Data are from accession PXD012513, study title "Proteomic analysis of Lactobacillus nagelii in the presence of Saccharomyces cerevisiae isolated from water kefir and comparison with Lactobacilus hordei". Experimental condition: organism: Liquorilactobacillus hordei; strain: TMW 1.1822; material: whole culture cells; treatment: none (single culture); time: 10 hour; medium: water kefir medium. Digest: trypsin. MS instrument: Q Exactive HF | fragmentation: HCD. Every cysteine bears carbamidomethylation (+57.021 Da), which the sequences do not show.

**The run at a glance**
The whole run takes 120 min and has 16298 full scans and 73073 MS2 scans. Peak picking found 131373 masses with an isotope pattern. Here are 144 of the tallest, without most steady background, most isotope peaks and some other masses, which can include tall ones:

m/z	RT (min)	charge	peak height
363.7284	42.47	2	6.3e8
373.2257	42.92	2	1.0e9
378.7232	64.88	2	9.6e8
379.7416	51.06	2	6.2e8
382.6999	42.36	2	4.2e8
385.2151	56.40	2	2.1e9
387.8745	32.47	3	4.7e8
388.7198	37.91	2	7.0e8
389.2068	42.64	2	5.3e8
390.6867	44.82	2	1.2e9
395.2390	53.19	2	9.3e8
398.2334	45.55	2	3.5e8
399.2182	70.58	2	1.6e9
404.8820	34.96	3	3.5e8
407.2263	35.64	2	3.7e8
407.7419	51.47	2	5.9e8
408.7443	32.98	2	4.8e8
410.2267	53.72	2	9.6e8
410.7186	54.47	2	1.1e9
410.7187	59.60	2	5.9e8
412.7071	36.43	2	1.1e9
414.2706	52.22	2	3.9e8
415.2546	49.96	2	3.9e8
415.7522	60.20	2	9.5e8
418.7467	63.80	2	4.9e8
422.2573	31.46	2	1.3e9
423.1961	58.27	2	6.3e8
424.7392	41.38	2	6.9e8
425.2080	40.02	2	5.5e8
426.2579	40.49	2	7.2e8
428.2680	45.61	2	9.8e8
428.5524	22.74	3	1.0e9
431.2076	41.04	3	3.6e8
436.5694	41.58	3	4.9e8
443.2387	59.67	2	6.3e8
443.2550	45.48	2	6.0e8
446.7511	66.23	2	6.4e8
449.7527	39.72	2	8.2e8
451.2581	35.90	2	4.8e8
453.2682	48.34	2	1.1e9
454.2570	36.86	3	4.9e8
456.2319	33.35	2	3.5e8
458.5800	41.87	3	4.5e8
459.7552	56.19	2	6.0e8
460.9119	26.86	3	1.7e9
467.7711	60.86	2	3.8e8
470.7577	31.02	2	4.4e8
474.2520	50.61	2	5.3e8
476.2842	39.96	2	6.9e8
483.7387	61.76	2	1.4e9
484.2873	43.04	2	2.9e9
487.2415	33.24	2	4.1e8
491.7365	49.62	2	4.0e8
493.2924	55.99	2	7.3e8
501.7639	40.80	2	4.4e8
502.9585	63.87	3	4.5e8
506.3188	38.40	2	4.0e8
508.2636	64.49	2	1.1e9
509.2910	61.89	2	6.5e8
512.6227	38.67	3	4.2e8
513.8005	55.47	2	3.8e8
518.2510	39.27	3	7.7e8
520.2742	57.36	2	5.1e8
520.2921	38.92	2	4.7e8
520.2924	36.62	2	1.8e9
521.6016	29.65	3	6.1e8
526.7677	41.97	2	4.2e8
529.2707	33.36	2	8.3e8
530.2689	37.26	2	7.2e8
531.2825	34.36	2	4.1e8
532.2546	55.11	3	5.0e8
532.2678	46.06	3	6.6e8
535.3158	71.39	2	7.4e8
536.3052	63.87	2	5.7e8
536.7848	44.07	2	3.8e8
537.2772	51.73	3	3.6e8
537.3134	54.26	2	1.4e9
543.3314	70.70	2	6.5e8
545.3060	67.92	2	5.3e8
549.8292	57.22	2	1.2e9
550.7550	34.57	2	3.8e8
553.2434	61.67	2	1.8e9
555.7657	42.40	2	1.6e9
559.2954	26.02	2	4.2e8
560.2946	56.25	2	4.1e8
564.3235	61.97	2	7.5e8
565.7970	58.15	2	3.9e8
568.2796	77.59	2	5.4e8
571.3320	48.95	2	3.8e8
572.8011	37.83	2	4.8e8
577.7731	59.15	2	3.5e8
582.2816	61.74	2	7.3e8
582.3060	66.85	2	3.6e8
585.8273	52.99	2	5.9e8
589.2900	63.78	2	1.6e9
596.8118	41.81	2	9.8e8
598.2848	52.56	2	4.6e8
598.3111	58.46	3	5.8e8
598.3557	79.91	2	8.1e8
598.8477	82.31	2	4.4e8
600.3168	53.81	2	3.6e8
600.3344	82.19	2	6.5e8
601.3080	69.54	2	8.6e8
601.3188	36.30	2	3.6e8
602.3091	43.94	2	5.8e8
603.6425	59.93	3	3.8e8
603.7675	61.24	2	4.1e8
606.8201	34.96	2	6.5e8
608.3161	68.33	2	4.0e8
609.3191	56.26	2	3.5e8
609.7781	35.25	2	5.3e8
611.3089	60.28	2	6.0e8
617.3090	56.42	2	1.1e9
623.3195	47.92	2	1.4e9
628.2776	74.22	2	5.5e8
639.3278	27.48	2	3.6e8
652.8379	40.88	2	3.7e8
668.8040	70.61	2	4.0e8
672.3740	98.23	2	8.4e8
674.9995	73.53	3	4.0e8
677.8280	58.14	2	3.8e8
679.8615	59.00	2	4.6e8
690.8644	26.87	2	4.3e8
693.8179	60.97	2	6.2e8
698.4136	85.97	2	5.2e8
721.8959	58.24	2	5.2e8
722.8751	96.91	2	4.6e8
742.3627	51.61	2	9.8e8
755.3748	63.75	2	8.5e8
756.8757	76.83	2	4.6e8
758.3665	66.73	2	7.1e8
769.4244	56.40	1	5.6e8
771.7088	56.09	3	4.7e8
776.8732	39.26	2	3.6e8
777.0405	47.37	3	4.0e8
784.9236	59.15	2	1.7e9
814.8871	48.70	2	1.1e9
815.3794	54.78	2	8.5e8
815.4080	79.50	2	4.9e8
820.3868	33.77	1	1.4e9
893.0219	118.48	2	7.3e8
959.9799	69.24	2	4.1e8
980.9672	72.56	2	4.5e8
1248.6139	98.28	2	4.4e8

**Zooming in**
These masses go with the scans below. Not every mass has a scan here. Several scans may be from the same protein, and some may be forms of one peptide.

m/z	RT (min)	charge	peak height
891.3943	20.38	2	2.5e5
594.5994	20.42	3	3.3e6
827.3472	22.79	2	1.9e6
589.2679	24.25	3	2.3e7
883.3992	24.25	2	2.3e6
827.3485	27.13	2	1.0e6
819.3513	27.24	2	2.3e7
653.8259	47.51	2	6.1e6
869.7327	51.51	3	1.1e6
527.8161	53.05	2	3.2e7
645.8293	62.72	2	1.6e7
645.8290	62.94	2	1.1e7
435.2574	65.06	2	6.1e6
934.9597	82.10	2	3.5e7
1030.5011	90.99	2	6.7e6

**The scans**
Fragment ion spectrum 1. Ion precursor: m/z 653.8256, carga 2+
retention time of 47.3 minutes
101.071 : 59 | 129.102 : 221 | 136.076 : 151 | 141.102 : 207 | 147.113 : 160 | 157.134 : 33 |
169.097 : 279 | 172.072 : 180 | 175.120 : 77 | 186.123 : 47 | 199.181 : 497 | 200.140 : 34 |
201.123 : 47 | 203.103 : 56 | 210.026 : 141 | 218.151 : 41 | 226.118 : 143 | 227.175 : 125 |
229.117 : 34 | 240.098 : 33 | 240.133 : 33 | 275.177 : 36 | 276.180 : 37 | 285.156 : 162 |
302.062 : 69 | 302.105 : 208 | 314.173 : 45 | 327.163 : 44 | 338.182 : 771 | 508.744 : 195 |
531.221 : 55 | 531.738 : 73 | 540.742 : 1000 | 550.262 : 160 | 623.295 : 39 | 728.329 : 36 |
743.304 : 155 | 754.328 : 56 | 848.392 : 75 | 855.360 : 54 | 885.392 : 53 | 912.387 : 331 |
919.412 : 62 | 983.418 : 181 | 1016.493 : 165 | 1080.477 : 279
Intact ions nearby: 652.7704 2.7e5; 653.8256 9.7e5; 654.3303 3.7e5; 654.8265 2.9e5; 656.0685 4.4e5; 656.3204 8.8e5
Ion assignments:
136.076	imm Y
141.102	PA-28 internal
169.097	PA internal
175.120	y1
199.181	a2
226.118	PAG internal
227.175	b2
327.163	PAGT internal
338.182	y2
508.744	y10-64^2
531.221	PAGTGM(ox) internal
531.738	y10-18^2
540.742	y10^2
550.262	y4
848.392	y8-64
855.360	y7
912.387	y8
983.418	y9
1080.477	y10
Proposed sequence: IIPAGTGM(ox)PDYR - 0.99
Protein: DNA-directed RNA polymerase subunit beta' (rpoC, A0A3Q8CS41, Liquorilactobacillus hordei)

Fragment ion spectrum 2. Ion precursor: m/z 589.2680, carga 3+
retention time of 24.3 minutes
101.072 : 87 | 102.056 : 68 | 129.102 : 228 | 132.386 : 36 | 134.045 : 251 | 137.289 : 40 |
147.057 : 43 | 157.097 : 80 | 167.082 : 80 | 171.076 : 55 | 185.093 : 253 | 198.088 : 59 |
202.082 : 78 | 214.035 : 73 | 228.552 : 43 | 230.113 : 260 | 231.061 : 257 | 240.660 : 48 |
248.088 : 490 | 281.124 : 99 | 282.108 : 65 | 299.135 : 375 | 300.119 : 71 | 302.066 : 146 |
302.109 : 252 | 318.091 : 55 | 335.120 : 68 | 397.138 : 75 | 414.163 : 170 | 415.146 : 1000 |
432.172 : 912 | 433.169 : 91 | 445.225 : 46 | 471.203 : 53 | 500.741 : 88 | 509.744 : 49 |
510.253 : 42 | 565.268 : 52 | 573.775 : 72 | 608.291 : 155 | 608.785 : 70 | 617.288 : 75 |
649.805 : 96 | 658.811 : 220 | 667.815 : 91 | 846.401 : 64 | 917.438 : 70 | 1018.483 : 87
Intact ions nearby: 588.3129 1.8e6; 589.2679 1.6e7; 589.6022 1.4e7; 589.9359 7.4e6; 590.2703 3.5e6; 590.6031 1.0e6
Ion assignments:
101.072	imm Q
102.056	imm E
134.045	y1
157.097	PS-28 internal
167.082	PS-18 internal
185.093	PS internal
202.082	SN internal
230.113	TQ internal
231.061	y2-17
248.088	y2
281.124	PSN-18 internal
299.135	PSN internal
318.091	y3-17
335.120	y3
414.163	y4-18
415.146	y4-17
432.172	y4
500.741	b9-18^2
509.744	b9^2
565.268	b10-17^2
573.775	b10^2
608.291	b11-18^2
608.785	b11-17^2
617.288	b11^2
658.811	b12-18^2
667.815	b12^2
846.401	b7
917.438	b8
1018.483	b9
Proposed sequence: KMKEEEAATQSTPSND - 0.99
Protein: DNA-directed RNA polymerase subunit beta' (rpoC, A0A3Q8CS41, Liquorilactobacillus hordei)

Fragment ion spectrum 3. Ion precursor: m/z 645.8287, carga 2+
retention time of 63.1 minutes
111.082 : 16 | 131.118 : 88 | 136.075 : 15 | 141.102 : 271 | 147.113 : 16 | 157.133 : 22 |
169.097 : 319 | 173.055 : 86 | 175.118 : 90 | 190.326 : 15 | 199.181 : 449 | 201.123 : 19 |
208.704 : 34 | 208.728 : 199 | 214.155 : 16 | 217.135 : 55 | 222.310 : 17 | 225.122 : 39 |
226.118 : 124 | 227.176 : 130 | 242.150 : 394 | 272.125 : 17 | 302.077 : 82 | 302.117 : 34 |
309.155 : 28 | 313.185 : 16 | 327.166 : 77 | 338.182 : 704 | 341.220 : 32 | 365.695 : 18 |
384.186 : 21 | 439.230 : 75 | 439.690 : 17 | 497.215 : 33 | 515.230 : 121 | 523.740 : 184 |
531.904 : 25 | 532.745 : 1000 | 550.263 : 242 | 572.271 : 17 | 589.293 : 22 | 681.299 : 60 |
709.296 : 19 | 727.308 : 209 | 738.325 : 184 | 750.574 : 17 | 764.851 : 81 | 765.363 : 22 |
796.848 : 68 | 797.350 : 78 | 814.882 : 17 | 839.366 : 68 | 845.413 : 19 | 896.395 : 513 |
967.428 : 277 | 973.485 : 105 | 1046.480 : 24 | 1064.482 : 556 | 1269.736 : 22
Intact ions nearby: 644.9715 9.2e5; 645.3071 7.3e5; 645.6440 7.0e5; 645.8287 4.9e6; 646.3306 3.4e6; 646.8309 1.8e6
Compared with scan 1, this peptide measures about 15.99 Da lighter. The peaks in common include that scan's b2, y1, y2 and y4. Shifted by that mass, divided by the ion's charge: scan 1's y7 to 839.366, y8 to 896.395, y9 to 967.428, y10 to 1064.482, y10^2 to 532.745.
Ion assignments:
136.075	imm Y
141.102	PA-28 internal
169.097	PA internal
175.118	y1
199.181	a2
226.118	PAG internal
227.176	b2
327.166	PAGT internal
338.182	y2
384.186	PAGTG internal
439.690	y8-18^2
515.230	PAGTGM internal
523.740	y10-18^2
532.745	y10^2
550.263	y4
589.293	y11^2
681.299	y5
738.325	y6
839.366	y7
896.395	y8
967.428	y9
1046.480	y10-18
1064.482	y10
Proposed sequence: IIPAGTGMPDYR - 0.99
Protein: DNA-directed RNA polymerase subunit beta' (rpoC, A0A3Q8CS41, Liquorilactobacillus hordei)

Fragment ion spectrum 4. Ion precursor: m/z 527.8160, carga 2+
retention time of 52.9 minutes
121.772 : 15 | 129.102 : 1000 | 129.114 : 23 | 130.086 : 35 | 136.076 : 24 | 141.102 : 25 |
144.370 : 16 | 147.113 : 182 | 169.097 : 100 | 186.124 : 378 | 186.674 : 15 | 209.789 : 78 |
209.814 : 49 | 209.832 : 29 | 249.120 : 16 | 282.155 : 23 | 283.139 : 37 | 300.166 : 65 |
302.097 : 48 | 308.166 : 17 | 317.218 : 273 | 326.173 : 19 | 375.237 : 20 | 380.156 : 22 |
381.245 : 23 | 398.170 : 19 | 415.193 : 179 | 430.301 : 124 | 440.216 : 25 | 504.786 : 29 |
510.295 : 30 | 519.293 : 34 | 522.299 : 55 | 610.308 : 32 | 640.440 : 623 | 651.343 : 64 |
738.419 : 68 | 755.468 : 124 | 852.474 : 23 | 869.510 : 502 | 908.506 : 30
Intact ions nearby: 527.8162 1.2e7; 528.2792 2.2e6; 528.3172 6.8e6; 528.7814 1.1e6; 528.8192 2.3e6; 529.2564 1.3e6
Ion assignments:
129.102	y1-18
130.086	y1-17
147.113	y1
169.097	b2-17
186.124	b2
282.155	b3-18
283.139	b3-17
300.166	b3
317.218	y3
326.173	DPL internal
398.170	b4-17
415.193	b4
430.301	y4
440.216	NDPL internal
640.440	y6
738.419	b7
755.468	y7
852.474	y8-17
869.510	y8
Proposed sequence: GKNDPLIGLK - 0.99
Protein: DNA-directed RNA polymerase subunit beta' (rpoC, A0A3Q8CS41, Liquorilactobacillus hordei)

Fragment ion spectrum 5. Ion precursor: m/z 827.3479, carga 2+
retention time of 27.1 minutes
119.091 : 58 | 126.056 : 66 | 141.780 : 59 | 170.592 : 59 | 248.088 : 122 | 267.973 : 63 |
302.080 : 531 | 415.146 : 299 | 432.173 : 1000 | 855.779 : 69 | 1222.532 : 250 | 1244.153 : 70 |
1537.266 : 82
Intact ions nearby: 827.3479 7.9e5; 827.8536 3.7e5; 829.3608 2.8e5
Ion assignments:
248.088	y2
415.146	y4-17
432.173	y4
1222.532	b11
Proposed sequence: M(ox)KEEEAATQSTPSND - 0.60
Protein: DNA-directed RNA polymerase subunit beta' (rpoC, A0A3Q8CS41, Liquorilactobacillus hordei), if the peptide is right

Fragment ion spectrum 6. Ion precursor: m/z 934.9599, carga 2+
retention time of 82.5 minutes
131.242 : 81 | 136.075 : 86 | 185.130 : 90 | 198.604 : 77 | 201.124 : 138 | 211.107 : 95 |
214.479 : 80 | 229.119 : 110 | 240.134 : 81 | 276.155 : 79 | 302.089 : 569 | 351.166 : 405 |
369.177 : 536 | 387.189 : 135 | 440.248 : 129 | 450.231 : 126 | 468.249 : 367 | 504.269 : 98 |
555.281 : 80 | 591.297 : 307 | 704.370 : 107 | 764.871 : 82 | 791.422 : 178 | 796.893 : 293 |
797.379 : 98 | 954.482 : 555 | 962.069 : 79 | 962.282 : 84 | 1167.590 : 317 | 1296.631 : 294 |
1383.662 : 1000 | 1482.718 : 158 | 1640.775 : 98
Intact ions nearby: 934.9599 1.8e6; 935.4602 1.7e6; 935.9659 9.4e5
Ion assignments:
136.075	imm Y
201.124	a2
211.107	b2-18
229.119	b2
276.155	y2
369.177	b4-18
387.189	b4
468.249	b5-18
504.269	y4
555.281	b6-18
591.297	y5
704.370	y6
791.422	y7
954.482	y8
1167.590	y10
1296.631	y11
1383.662	y12
1482.718	y13
1640.775	y15
Proposed sequence: EVGTVSENVYSISDLEK - 0.99
Protein: DNA-directed RNA polymerase subunit beta' (rpoC, A0A3Q8CS41, Liquorilactobacillus hordei)

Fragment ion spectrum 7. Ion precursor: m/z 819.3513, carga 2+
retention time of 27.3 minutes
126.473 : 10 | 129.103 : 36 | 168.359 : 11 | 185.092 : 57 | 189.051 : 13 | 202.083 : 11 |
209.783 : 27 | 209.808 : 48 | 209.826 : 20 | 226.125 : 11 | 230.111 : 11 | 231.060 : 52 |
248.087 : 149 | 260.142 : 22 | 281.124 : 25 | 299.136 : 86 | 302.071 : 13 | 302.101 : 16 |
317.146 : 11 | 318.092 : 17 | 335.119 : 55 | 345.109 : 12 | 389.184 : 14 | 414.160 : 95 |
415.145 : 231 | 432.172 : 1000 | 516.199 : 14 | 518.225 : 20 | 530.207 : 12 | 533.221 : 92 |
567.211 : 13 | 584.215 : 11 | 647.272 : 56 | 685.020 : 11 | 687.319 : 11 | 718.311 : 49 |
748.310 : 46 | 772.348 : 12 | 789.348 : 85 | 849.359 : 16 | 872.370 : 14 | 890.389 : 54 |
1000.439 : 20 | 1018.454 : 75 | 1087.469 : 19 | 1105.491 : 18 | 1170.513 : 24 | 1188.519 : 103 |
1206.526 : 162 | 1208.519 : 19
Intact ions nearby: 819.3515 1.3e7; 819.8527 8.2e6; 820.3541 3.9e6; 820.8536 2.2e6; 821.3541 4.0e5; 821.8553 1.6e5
Against scan 2, this peptide measures about 128.09 Da lighter. The peaks in common include scan 2's y2, y3 and y4. Shifted by that mass: scan 2's b7 to 718.311 (b6 here), b8 to 789.348 (b7 here), b9 to 890.389 (b8 here).
Ion assignments:
185.092	PS internal
202.083	SN internal
231.060	y2-17
248.087	y2
260.142	b2
281.124	PSN-18 internal
299.136	PSN internal
317.146	TQS internal
318.092	y3-17
335.119	y3
389.184	b3
414.160	y4-18
415.145	y4-17
432.172	y4
516.199	y5-17
518.225	b4
533.221	y5
647.272	b5
718.311	b6
748.310	y7
789.348	b7
849.359	y8
872.370	b8-18
890.389	b8
1000.439	b9-18
1018.454	b9
1087.469	b10-18
1105.491	b10
1188.519	b11-18
1206.526	b11
Proposed sequence: MKEEEAATQSTPSND - 0.99
Protein: DNA-directed RNA polymerase subunit beta' (rpoC, A0A3Q8CS41, Liquorilactobacillus hordei)

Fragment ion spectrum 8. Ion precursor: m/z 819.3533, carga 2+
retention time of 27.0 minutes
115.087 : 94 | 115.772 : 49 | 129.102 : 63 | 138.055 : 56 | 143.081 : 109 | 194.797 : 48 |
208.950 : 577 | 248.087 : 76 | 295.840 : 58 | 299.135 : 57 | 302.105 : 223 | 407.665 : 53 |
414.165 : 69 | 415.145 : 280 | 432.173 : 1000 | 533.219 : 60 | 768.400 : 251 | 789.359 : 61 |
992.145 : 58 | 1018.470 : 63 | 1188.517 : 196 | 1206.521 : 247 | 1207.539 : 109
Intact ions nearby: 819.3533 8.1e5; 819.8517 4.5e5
The same precursor as scan 7 and at about the same time. Shared peaks include scan 7's b7, b9, b11, y2, y4 and y5.
Ion assignments:
115.087	AA-28 internal
143.081	AA internal
248.087	y2
299.135	PSN internal
414.165	y4-18
415.145	y4-17
432.173	y4
533.219	y5
789.359	b7
1018.470	b9
1188.517	b11-18
1206.521	b11
Proposed sequence: MKEEEAATQSTPSND - 0.90
Protein: DNA-directed RNA polymerase subunit beta' (rpoC, A0A3Q8CS41, Liquorilactobacillus hordei)

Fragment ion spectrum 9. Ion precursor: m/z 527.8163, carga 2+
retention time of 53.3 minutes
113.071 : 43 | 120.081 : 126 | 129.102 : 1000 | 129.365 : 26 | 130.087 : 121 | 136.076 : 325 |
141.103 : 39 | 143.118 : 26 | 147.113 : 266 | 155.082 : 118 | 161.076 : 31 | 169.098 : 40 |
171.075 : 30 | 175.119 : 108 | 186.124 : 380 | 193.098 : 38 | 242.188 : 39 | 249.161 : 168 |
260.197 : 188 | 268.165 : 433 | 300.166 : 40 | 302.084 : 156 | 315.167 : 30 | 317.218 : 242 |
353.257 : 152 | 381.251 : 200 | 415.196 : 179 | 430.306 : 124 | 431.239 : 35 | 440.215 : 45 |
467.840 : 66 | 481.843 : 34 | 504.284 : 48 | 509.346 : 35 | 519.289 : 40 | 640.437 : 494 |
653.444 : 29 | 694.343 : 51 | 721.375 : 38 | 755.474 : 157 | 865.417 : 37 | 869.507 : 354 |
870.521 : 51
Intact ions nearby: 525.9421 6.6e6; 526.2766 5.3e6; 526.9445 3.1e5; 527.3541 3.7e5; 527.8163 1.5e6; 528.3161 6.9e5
The same precursor as scan 4 and at about the same time. Shared peaks include scan 4's b3, b4, y1, y3, y4, y6, y7 and y8.
Ion assignments:
129.102	y1-18
130.087	y1-17
147.113	y1
169.098	b2-17
186.124	b2
242.188	y2-18
260.197	y2
300.166	b3
317.218	y3
381.251	PLIG internal
415.196	b4
430.306	y4
440.215	NDPL internal
640.437	y6
721.375	b7-17
755.474	y7
869.507	y8
Proposed sequence: GKNDPLIGLK - 0.99
Protein: DNA-directed RNA polymerase subunit beta' (rpoC, A0A3Q8CS41, Liquorilactobacillus hordei)

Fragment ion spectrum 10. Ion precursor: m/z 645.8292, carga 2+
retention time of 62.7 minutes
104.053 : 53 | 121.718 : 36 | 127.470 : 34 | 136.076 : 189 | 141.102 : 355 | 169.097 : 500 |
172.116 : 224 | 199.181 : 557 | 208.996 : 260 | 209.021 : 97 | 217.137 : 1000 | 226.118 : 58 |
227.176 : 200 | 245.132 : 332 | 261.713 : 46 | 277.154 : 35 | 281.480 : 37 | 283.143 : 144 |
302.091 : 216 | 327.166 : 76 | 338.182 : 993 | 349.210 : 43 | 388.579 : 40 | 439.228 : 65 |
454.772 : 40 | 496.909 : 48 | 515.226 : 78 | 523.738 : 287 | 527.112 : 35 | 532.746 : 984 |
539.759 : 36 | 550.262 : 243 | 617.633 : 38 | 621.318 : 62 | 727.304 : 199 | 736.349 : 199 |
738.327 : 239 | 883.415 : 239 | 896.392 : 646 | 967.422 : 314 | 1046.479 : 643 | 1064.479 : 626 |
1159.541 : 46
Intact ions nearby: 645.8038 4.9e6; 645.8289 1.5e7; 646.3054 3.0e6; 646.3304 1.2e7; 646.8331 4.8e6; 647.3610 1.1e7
The same precursor as scan 3 and at about the same time. Recurring here: that scan's b2, y2, y4, y6, y8, y9, y10 and y10^2.
Ion assignments:
104.053	imm M
136.076	imm Y
141.102	PA-28 internal
169.097	PA internal
199.181	a2
226.118	PAG internal
227.176	b2
327.166	PAGT internal
338.182	y2
515.226	PAGTGM internal
523.738	y10-18^2
532.746	y10^2
550.262	y4
738.327	y6
896.392	y8
967.422	y9
1046.479	y10-18
1064.479	y10
Proposed sequence: IIPAGTGMPDYR - 0.99
Protein: DNA-directed RNA polymerase subunit beta' (rpoC, A0A3Q8CS41, Liquorilactobacillus hordei)

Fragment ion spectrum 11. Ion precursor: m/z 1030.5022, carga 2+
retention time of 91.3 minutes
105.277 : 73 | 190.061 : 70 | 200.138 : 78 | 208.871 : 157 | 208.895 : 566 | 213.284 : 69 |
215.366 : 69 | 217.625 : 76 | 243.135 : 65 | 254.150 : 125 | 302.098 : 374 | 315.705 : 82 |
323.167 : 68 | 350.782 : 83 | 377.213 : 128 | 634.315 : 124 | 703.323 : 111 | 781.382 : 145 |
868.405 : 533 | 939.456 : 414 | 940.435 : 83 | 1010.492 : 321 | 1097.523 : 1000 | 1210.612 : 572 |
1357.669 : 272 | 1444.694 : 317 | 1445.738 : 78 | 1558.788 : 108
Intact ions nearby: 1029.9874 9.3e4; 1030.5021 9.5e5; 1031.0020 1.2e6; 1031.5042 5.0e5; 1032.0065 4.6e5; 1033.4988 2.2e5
Ion assignments:
243.135	LE internal
254.150	b3-18
377.213	y3
634.315	y5
703.323	b7
781.382	y6
868.405	y7
939.456	y8
1010.492	y9
1097.523	y10
1210.612	y11
1357.669	y12
1444.694	y13
Proposed sequence: ASLETNSFLSAASFQETTR - 0.99
Protein: DNA-directed RNA polymerase subunit beta' (rpoC, A0A3Q8CS41, Liquorilactobacillus hordei)

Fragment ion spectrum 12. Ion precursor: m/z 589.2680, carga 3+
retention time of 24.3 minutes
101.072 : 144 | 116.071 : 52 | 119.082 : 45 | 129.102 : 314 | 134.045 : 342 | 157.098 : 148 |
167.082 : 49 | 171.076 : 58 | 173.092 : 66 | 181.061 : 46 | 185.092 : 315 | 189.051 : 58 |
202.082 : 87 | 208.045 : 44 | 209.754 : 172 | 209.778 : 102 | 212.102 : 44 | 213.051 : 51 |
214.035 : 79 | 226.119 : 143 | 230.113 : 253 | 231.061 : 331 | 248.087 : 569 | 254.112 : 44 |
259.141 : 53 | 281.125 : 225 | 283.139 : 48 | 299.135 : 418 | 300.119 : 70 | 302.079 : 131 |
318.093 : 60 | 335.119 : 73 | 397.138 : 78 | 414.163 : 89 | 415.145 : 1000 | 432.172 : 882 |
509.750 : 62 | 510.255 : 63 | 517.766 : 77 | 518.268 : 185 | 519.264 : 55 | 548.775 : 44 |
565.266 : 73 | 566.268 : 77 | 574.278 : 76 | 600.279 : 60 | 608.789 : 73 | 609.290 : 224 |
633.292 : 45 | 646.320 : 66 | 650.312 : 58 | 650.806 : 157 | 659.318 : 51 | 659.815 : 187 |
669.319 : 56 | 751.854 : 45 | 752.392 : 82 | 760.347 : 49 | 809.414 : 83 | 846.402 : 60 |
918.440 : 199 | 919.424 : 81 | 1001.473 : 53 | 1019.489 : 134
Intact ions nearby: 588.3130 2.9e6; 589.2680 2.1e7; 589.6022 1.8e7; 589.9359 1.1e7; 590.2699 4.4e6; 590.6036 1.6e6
The same precursor as scan 2 and at about the same time. Shared peaks include scan 2's b7, b9^2, y1, y2, y3 and y4.
Ion assignments:
101.072	imm Q
134.045	y1
157.098	PS-28 internal
167.082	PS-18 internal
173.092	AT internal
185.092	PS internal
202.082	SN internal
212.102	TQ-18 internal
230.113	TQ internal
231.061	y2-17
248.087	y2
259.141	b4^2
281.125	PSN-18 internal
299.135	PSN internal
318.093	y3-17
335.119	y3
414.163	y4-18
415.145	y4-17
432.172	y4
509.750	b9^2
510.255	b9^2 isotope
565.266	b10-17^2
646.320	b5
846.402	b7
Proposed sequence: KMKEEEAATQSTPSND - 0.99
Protein: DNA-directed RNA polymerase subunit beta' (rpoC, A0A3Q8CS41, Liquorilactobacillus hordei)

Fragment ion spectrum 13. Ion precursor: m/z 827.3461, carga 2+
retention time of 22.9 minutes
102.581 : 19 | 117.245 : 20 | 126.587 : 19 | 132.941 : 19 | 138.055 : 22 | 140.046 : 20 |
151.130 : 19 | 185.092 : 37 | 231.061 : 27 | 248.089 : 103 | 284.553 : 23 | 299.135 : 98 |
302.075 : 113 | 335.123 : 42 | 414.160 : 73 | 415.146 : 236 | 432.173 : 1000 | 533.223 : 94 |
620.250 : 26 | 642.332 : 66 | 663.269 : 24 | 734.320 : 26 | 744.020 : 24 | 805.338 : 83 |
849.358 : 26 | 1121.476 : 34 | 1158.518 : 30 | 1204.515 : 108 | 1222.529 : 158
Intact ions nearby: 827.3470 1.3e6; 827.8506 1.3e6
Relative to scan 8, the neutral mass is about 15.99 Da heavier. Shared peaks include that scan's y2, y4 and y5. Moved by the same mass: that scan's b7 to 805.338, b11 to 1222.529.
Ion assignments:
185.092	PS internal
231.061	y2-17
248.089	y2
299.135	PSN internal
335.123	y3
414.160	y4-18
415.146	y4-17
432.173	y4
533.223	y5
620.250	y6
663.269	b5
805.338	b7
849.358	y8
1121.476	b10
1204.515	b11-18
1222.529	b11
Proposed sequence: M(ox)KEEEAATQSTPSND - 0.99
Protein: DNA-directed RNA polymerase subunit beta' (rpoC, A0A3Q8CS41, Liquorilactobacillus hordei)

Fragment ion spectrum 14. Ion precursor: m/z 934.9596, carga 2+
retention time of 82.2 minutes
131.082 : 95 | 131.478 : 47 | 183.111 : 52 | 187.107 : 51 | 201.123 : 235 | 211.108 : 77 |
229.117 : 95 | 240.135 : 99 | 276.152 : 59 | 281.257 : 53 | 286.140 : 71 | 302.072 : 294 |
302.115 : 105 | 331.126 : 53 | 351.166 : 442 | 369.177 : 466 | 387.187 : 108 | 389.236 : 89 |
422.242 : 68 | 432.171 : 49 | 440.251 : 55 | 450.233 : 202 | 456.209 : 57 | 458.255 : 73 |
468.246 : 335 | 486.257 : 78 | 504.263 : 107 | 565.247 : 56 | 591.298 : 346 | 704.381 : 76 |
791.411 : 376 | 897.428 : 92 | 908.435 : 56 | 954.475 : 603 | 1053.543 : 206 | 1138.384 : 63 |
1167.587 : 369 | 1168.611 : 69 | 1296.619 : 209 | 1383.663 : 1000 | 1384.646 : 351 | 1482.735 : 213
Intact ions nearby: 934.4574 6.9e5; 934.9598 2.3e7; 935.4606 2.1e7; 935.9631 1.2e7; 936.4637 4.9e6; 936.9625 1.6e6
Same precursor as scan 6 and at about the same time. The peaks in common include scan 6's y5, y6, y7, y8, y10, y11, y12 and y13.
Ion assignments:
187.107	VS internal
201.123	a2
211.108	b2-18
229.117	b2
276.152	y2
286.140	b3
331.126	SEN internal
369.177	b4-18
387.187	b4
389.236	y3
468.246	b5-18
486.257	b5
504.263	y4
591.298	y5
704.381	y6
791.411	y7
897.428	b9-18
954.475	y8
1053.543	y9
1167.587	y10
1296.619	y11
1383.663	y12
1482.735	y13
Proposed sequence: EVGTVSENVYSISDLEK - 0.99
Protein: DNA-directed RNA polymerase subunit beta' (rpoC, A0A3Q8CS41, Liquorilactobacillus hordei)

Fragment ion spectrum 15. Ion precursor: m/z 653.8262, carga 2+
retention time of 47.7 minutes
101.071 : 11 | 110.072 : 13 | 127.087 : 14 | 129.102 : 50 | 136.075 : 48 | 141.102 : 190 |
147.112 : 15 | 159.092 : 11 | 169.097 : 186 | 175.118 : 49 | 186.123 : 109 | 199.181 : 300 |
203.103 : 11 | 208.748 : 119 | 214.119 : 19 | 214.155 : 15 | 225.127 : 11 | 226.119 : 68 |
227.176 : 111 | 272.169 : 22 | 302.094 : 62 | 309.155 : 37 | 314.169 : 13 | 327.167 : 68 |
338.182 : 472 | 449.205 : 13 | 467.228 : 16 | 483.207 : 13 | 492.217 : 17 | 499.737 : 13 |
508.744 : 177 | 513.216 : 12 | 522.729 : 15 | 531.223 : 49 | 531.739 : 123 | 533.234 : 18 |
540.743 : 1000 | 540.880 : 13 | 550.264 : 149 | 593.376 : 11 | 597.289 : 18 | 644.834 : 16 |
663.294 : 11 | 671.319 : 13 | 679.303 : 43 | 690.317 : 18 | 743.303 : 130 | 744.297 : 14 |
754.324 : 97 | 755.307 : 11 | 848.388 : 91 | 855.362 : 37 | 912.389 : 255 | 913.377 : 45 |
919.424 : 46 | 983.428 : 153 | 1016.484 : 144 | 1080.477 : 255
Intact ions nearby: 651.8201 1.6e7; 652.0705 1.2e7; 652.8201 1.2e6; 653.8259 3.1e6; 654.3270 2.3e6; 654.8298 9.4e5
The same precursor as scan 1 and at about the same time. Shared peaks include scan 1's y1, y2, y4, y7, y8, y9, y10 and y10^2.
Ion assignments:
136.075	imm Y
141.102	PA-28 internal
169.097	PA internal
175.118	y1
199.181	a2
226.119	PAG internal
227.176	b2
327.167	PAGT internal
338.182	y2
483.207	y9-18^2
492.217	y9^2
508.744	y10-64^2
531.223	PAGTGM(ox) internal
531.739	y10-18^2
533.234	y4-17
540.743	y10^2
550.264	y4
597.289	y11^2
690.317	y6-64
754.324	y6
848.388	y8-64
855.362	y7
912.389	y8
919.424	y9-64
983.428	y9
1016.484	y10-64
1080.477	y10
Proposed sequence: IIPAGTGM(ox)PDYR - 0.99
Protein: DNA-directed RNA polymerase subunit beta' (rpoC, A0A3Q8CS41, Liquorilactobacillus hordei)

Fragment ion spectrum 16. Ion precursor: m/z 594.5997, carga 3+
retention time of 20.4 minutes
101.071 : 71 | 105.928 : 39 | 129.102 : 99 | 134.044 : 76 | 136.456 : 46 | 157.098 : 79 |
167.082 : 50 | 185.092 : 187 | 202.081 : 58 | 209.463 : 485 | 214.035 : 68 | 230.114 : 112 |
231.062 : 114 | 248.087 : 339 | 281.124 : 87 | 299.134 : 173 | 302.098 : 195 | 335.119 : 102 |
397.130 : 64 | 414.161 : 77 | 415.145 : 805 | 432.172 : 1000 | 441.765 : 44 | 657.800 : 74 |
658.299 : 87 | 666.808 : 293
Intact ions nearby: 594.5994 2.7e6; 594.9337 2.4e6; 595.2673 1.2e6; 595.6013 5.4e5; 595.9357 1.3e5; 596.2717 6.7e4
Compared with scan 2, this peptide measures about 16.00 Da heavier. Recurring here: scan 2's y1, y2, y3 and y4.
Ion assignments:
101.071	imm Q
134.044	y1
157.098	PS-28 internal
167.082	PS-18 internal
185.092	PS internal
202.081	SN internal
230.114	TQ internal
231.062	y2-17
248.087	y2
281.124	PSN-18 internal
299.134	PSN internal
335.119	y3
414.161	y4-18
415.145	y4-17
432.172	y4
666.808	b12-18^2
Proposed sequence: KM(ox)KEEEAATQSTPSND - 0.90
Protein: DNA-directed RNA polymerase subunit beta' (rpoC, A0A3Q8CS41, Liquorilactobacillus hordei)

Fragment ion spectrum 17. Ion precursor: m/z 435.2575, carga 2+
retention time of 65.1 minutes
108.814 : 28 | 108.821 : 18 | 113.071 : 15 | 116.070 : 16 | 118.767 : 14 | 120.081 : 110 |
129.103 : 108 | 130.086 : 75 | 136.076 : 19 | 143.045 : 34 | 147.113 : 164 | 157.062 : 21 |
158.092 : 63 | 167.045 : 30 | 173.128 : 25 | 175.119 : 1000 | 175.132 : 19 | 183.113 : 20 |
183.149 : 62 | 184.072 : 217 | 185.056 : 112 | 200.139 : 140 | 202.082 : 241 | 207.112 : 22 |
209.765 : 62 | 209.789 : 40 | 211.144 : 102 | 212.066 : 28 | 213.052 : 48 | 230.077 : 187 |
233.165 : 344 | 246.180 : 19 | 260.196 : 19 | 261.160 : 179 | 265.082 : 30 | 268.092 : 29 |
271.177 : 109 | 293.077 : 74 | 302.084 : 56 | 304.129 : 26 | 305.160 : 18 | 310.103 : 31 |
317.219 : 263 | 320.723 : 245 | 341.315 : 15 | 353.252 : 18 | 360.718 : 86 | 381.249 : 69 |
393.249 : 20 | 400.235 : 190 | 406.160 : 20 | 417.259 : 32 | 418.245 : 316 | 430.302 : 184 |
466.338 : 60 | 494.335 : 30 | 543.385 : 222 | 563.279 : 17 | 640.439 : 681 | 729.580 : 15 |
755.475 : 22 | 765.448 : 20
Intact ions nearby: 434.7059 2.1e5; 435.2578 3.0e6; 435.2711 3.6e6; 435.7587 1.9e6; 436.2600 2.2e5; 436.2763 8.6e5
Relative to scan 4, this peptide measures about 185.12 Da lighter. The peaks in common include scan 4's y1, y3, y4 and y6. Moved by the same mass: that scan's b4 to 230.077 (b2 here).
Ion assignments:
129.103	y1-18
130.086	y1-17
147.113	y1
202.082	a2
212.066	b2-18
213.052	b2-17
230.077	b2
260.196	y2
310.103	b3-17
317.219	y3
320.723	y6^2
381.249	PLIG internal
430.302	y4
494.335	PLIGL internal
543.385	y5
640.439	y6
Proposed sequence: NDPLIGLK - 0.95
Protein: DNA-directed RNA polymerase subunit beta' (rpoC, A0A3Q8CS41, Liquorilactobacillus hordei)

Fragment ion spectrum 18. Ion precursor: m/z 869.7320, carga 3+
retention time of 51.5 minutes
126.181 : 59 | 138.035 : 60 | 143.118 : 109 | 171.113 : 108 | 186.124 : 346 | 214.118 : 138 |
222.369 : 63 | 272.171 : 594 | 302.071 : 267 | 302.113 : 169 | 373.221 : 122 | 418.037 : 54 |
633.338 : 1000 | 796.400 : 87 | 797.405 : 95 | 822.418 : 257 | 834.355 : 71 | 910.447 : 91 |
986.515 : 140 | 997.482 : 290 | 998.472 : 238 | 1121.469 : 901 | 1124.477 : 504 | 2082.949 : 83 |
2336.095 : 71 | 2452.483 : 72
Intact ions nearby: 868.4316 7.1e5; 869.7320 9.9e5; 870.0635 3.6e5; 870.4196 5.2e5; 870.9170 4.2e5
Ion assignments: no ion series assigned
Proposed sequence: unidentified

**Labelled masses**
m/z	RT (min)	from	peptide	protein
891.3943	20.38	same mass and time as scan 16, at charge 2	KM(ox)KEEEAATQSTPSND	rpoC
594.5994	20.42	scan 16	KM(ox)KEEEAATQSTPSND	rpoC
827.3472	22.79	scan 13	M(ox)KEEEAATQSTPSND	rpoC
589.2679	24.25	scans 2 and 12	KMKEEEAATQSTPSND	rpoC
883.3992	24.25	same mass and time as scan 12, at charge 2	KMKEEEAATQSTPSND	rpoC
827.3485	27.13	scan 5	M(ox)KEEEAATQSTPSND (uncertain)	rpoC, if the peptide is right
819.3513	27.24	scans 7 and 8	MKEEEAATQSTPSND	rpoC
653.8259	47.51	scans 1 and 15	IIPAGTGM(ox)PDYR	rpoC
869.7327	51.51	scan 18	not assigned	-
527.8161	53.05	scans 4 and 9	GKNDPLIGLK	rpoC
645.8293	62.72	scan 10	IIPAGTGMPDYR	rpoC
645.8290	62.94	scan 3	IIPAGTGMPDYR	rpoC
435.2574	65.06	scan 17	NDPLIGLK	rpoC
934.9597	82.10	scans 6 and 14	EVGTVSENVYSISDLEK	rpoC
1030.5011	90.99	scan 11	ASLETNSFLSAASFQETTR	rpoC

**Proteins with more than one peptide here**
- Scans 1, 2, 3, 4, 6, 7, 8, 9, 10, 11, 12, 13, 14, 15, 16 and 17: 7 peptides of DNA-directed RNA polymerase subunit beta' (rpoC, A0A3Q8CS41, Liquorilactobacillus hordei). These scans cover residues 1129-1147, 1156-1165, 1173-1184 and 1190-1222 of its 1222 residues. Scan 5 may belong here too.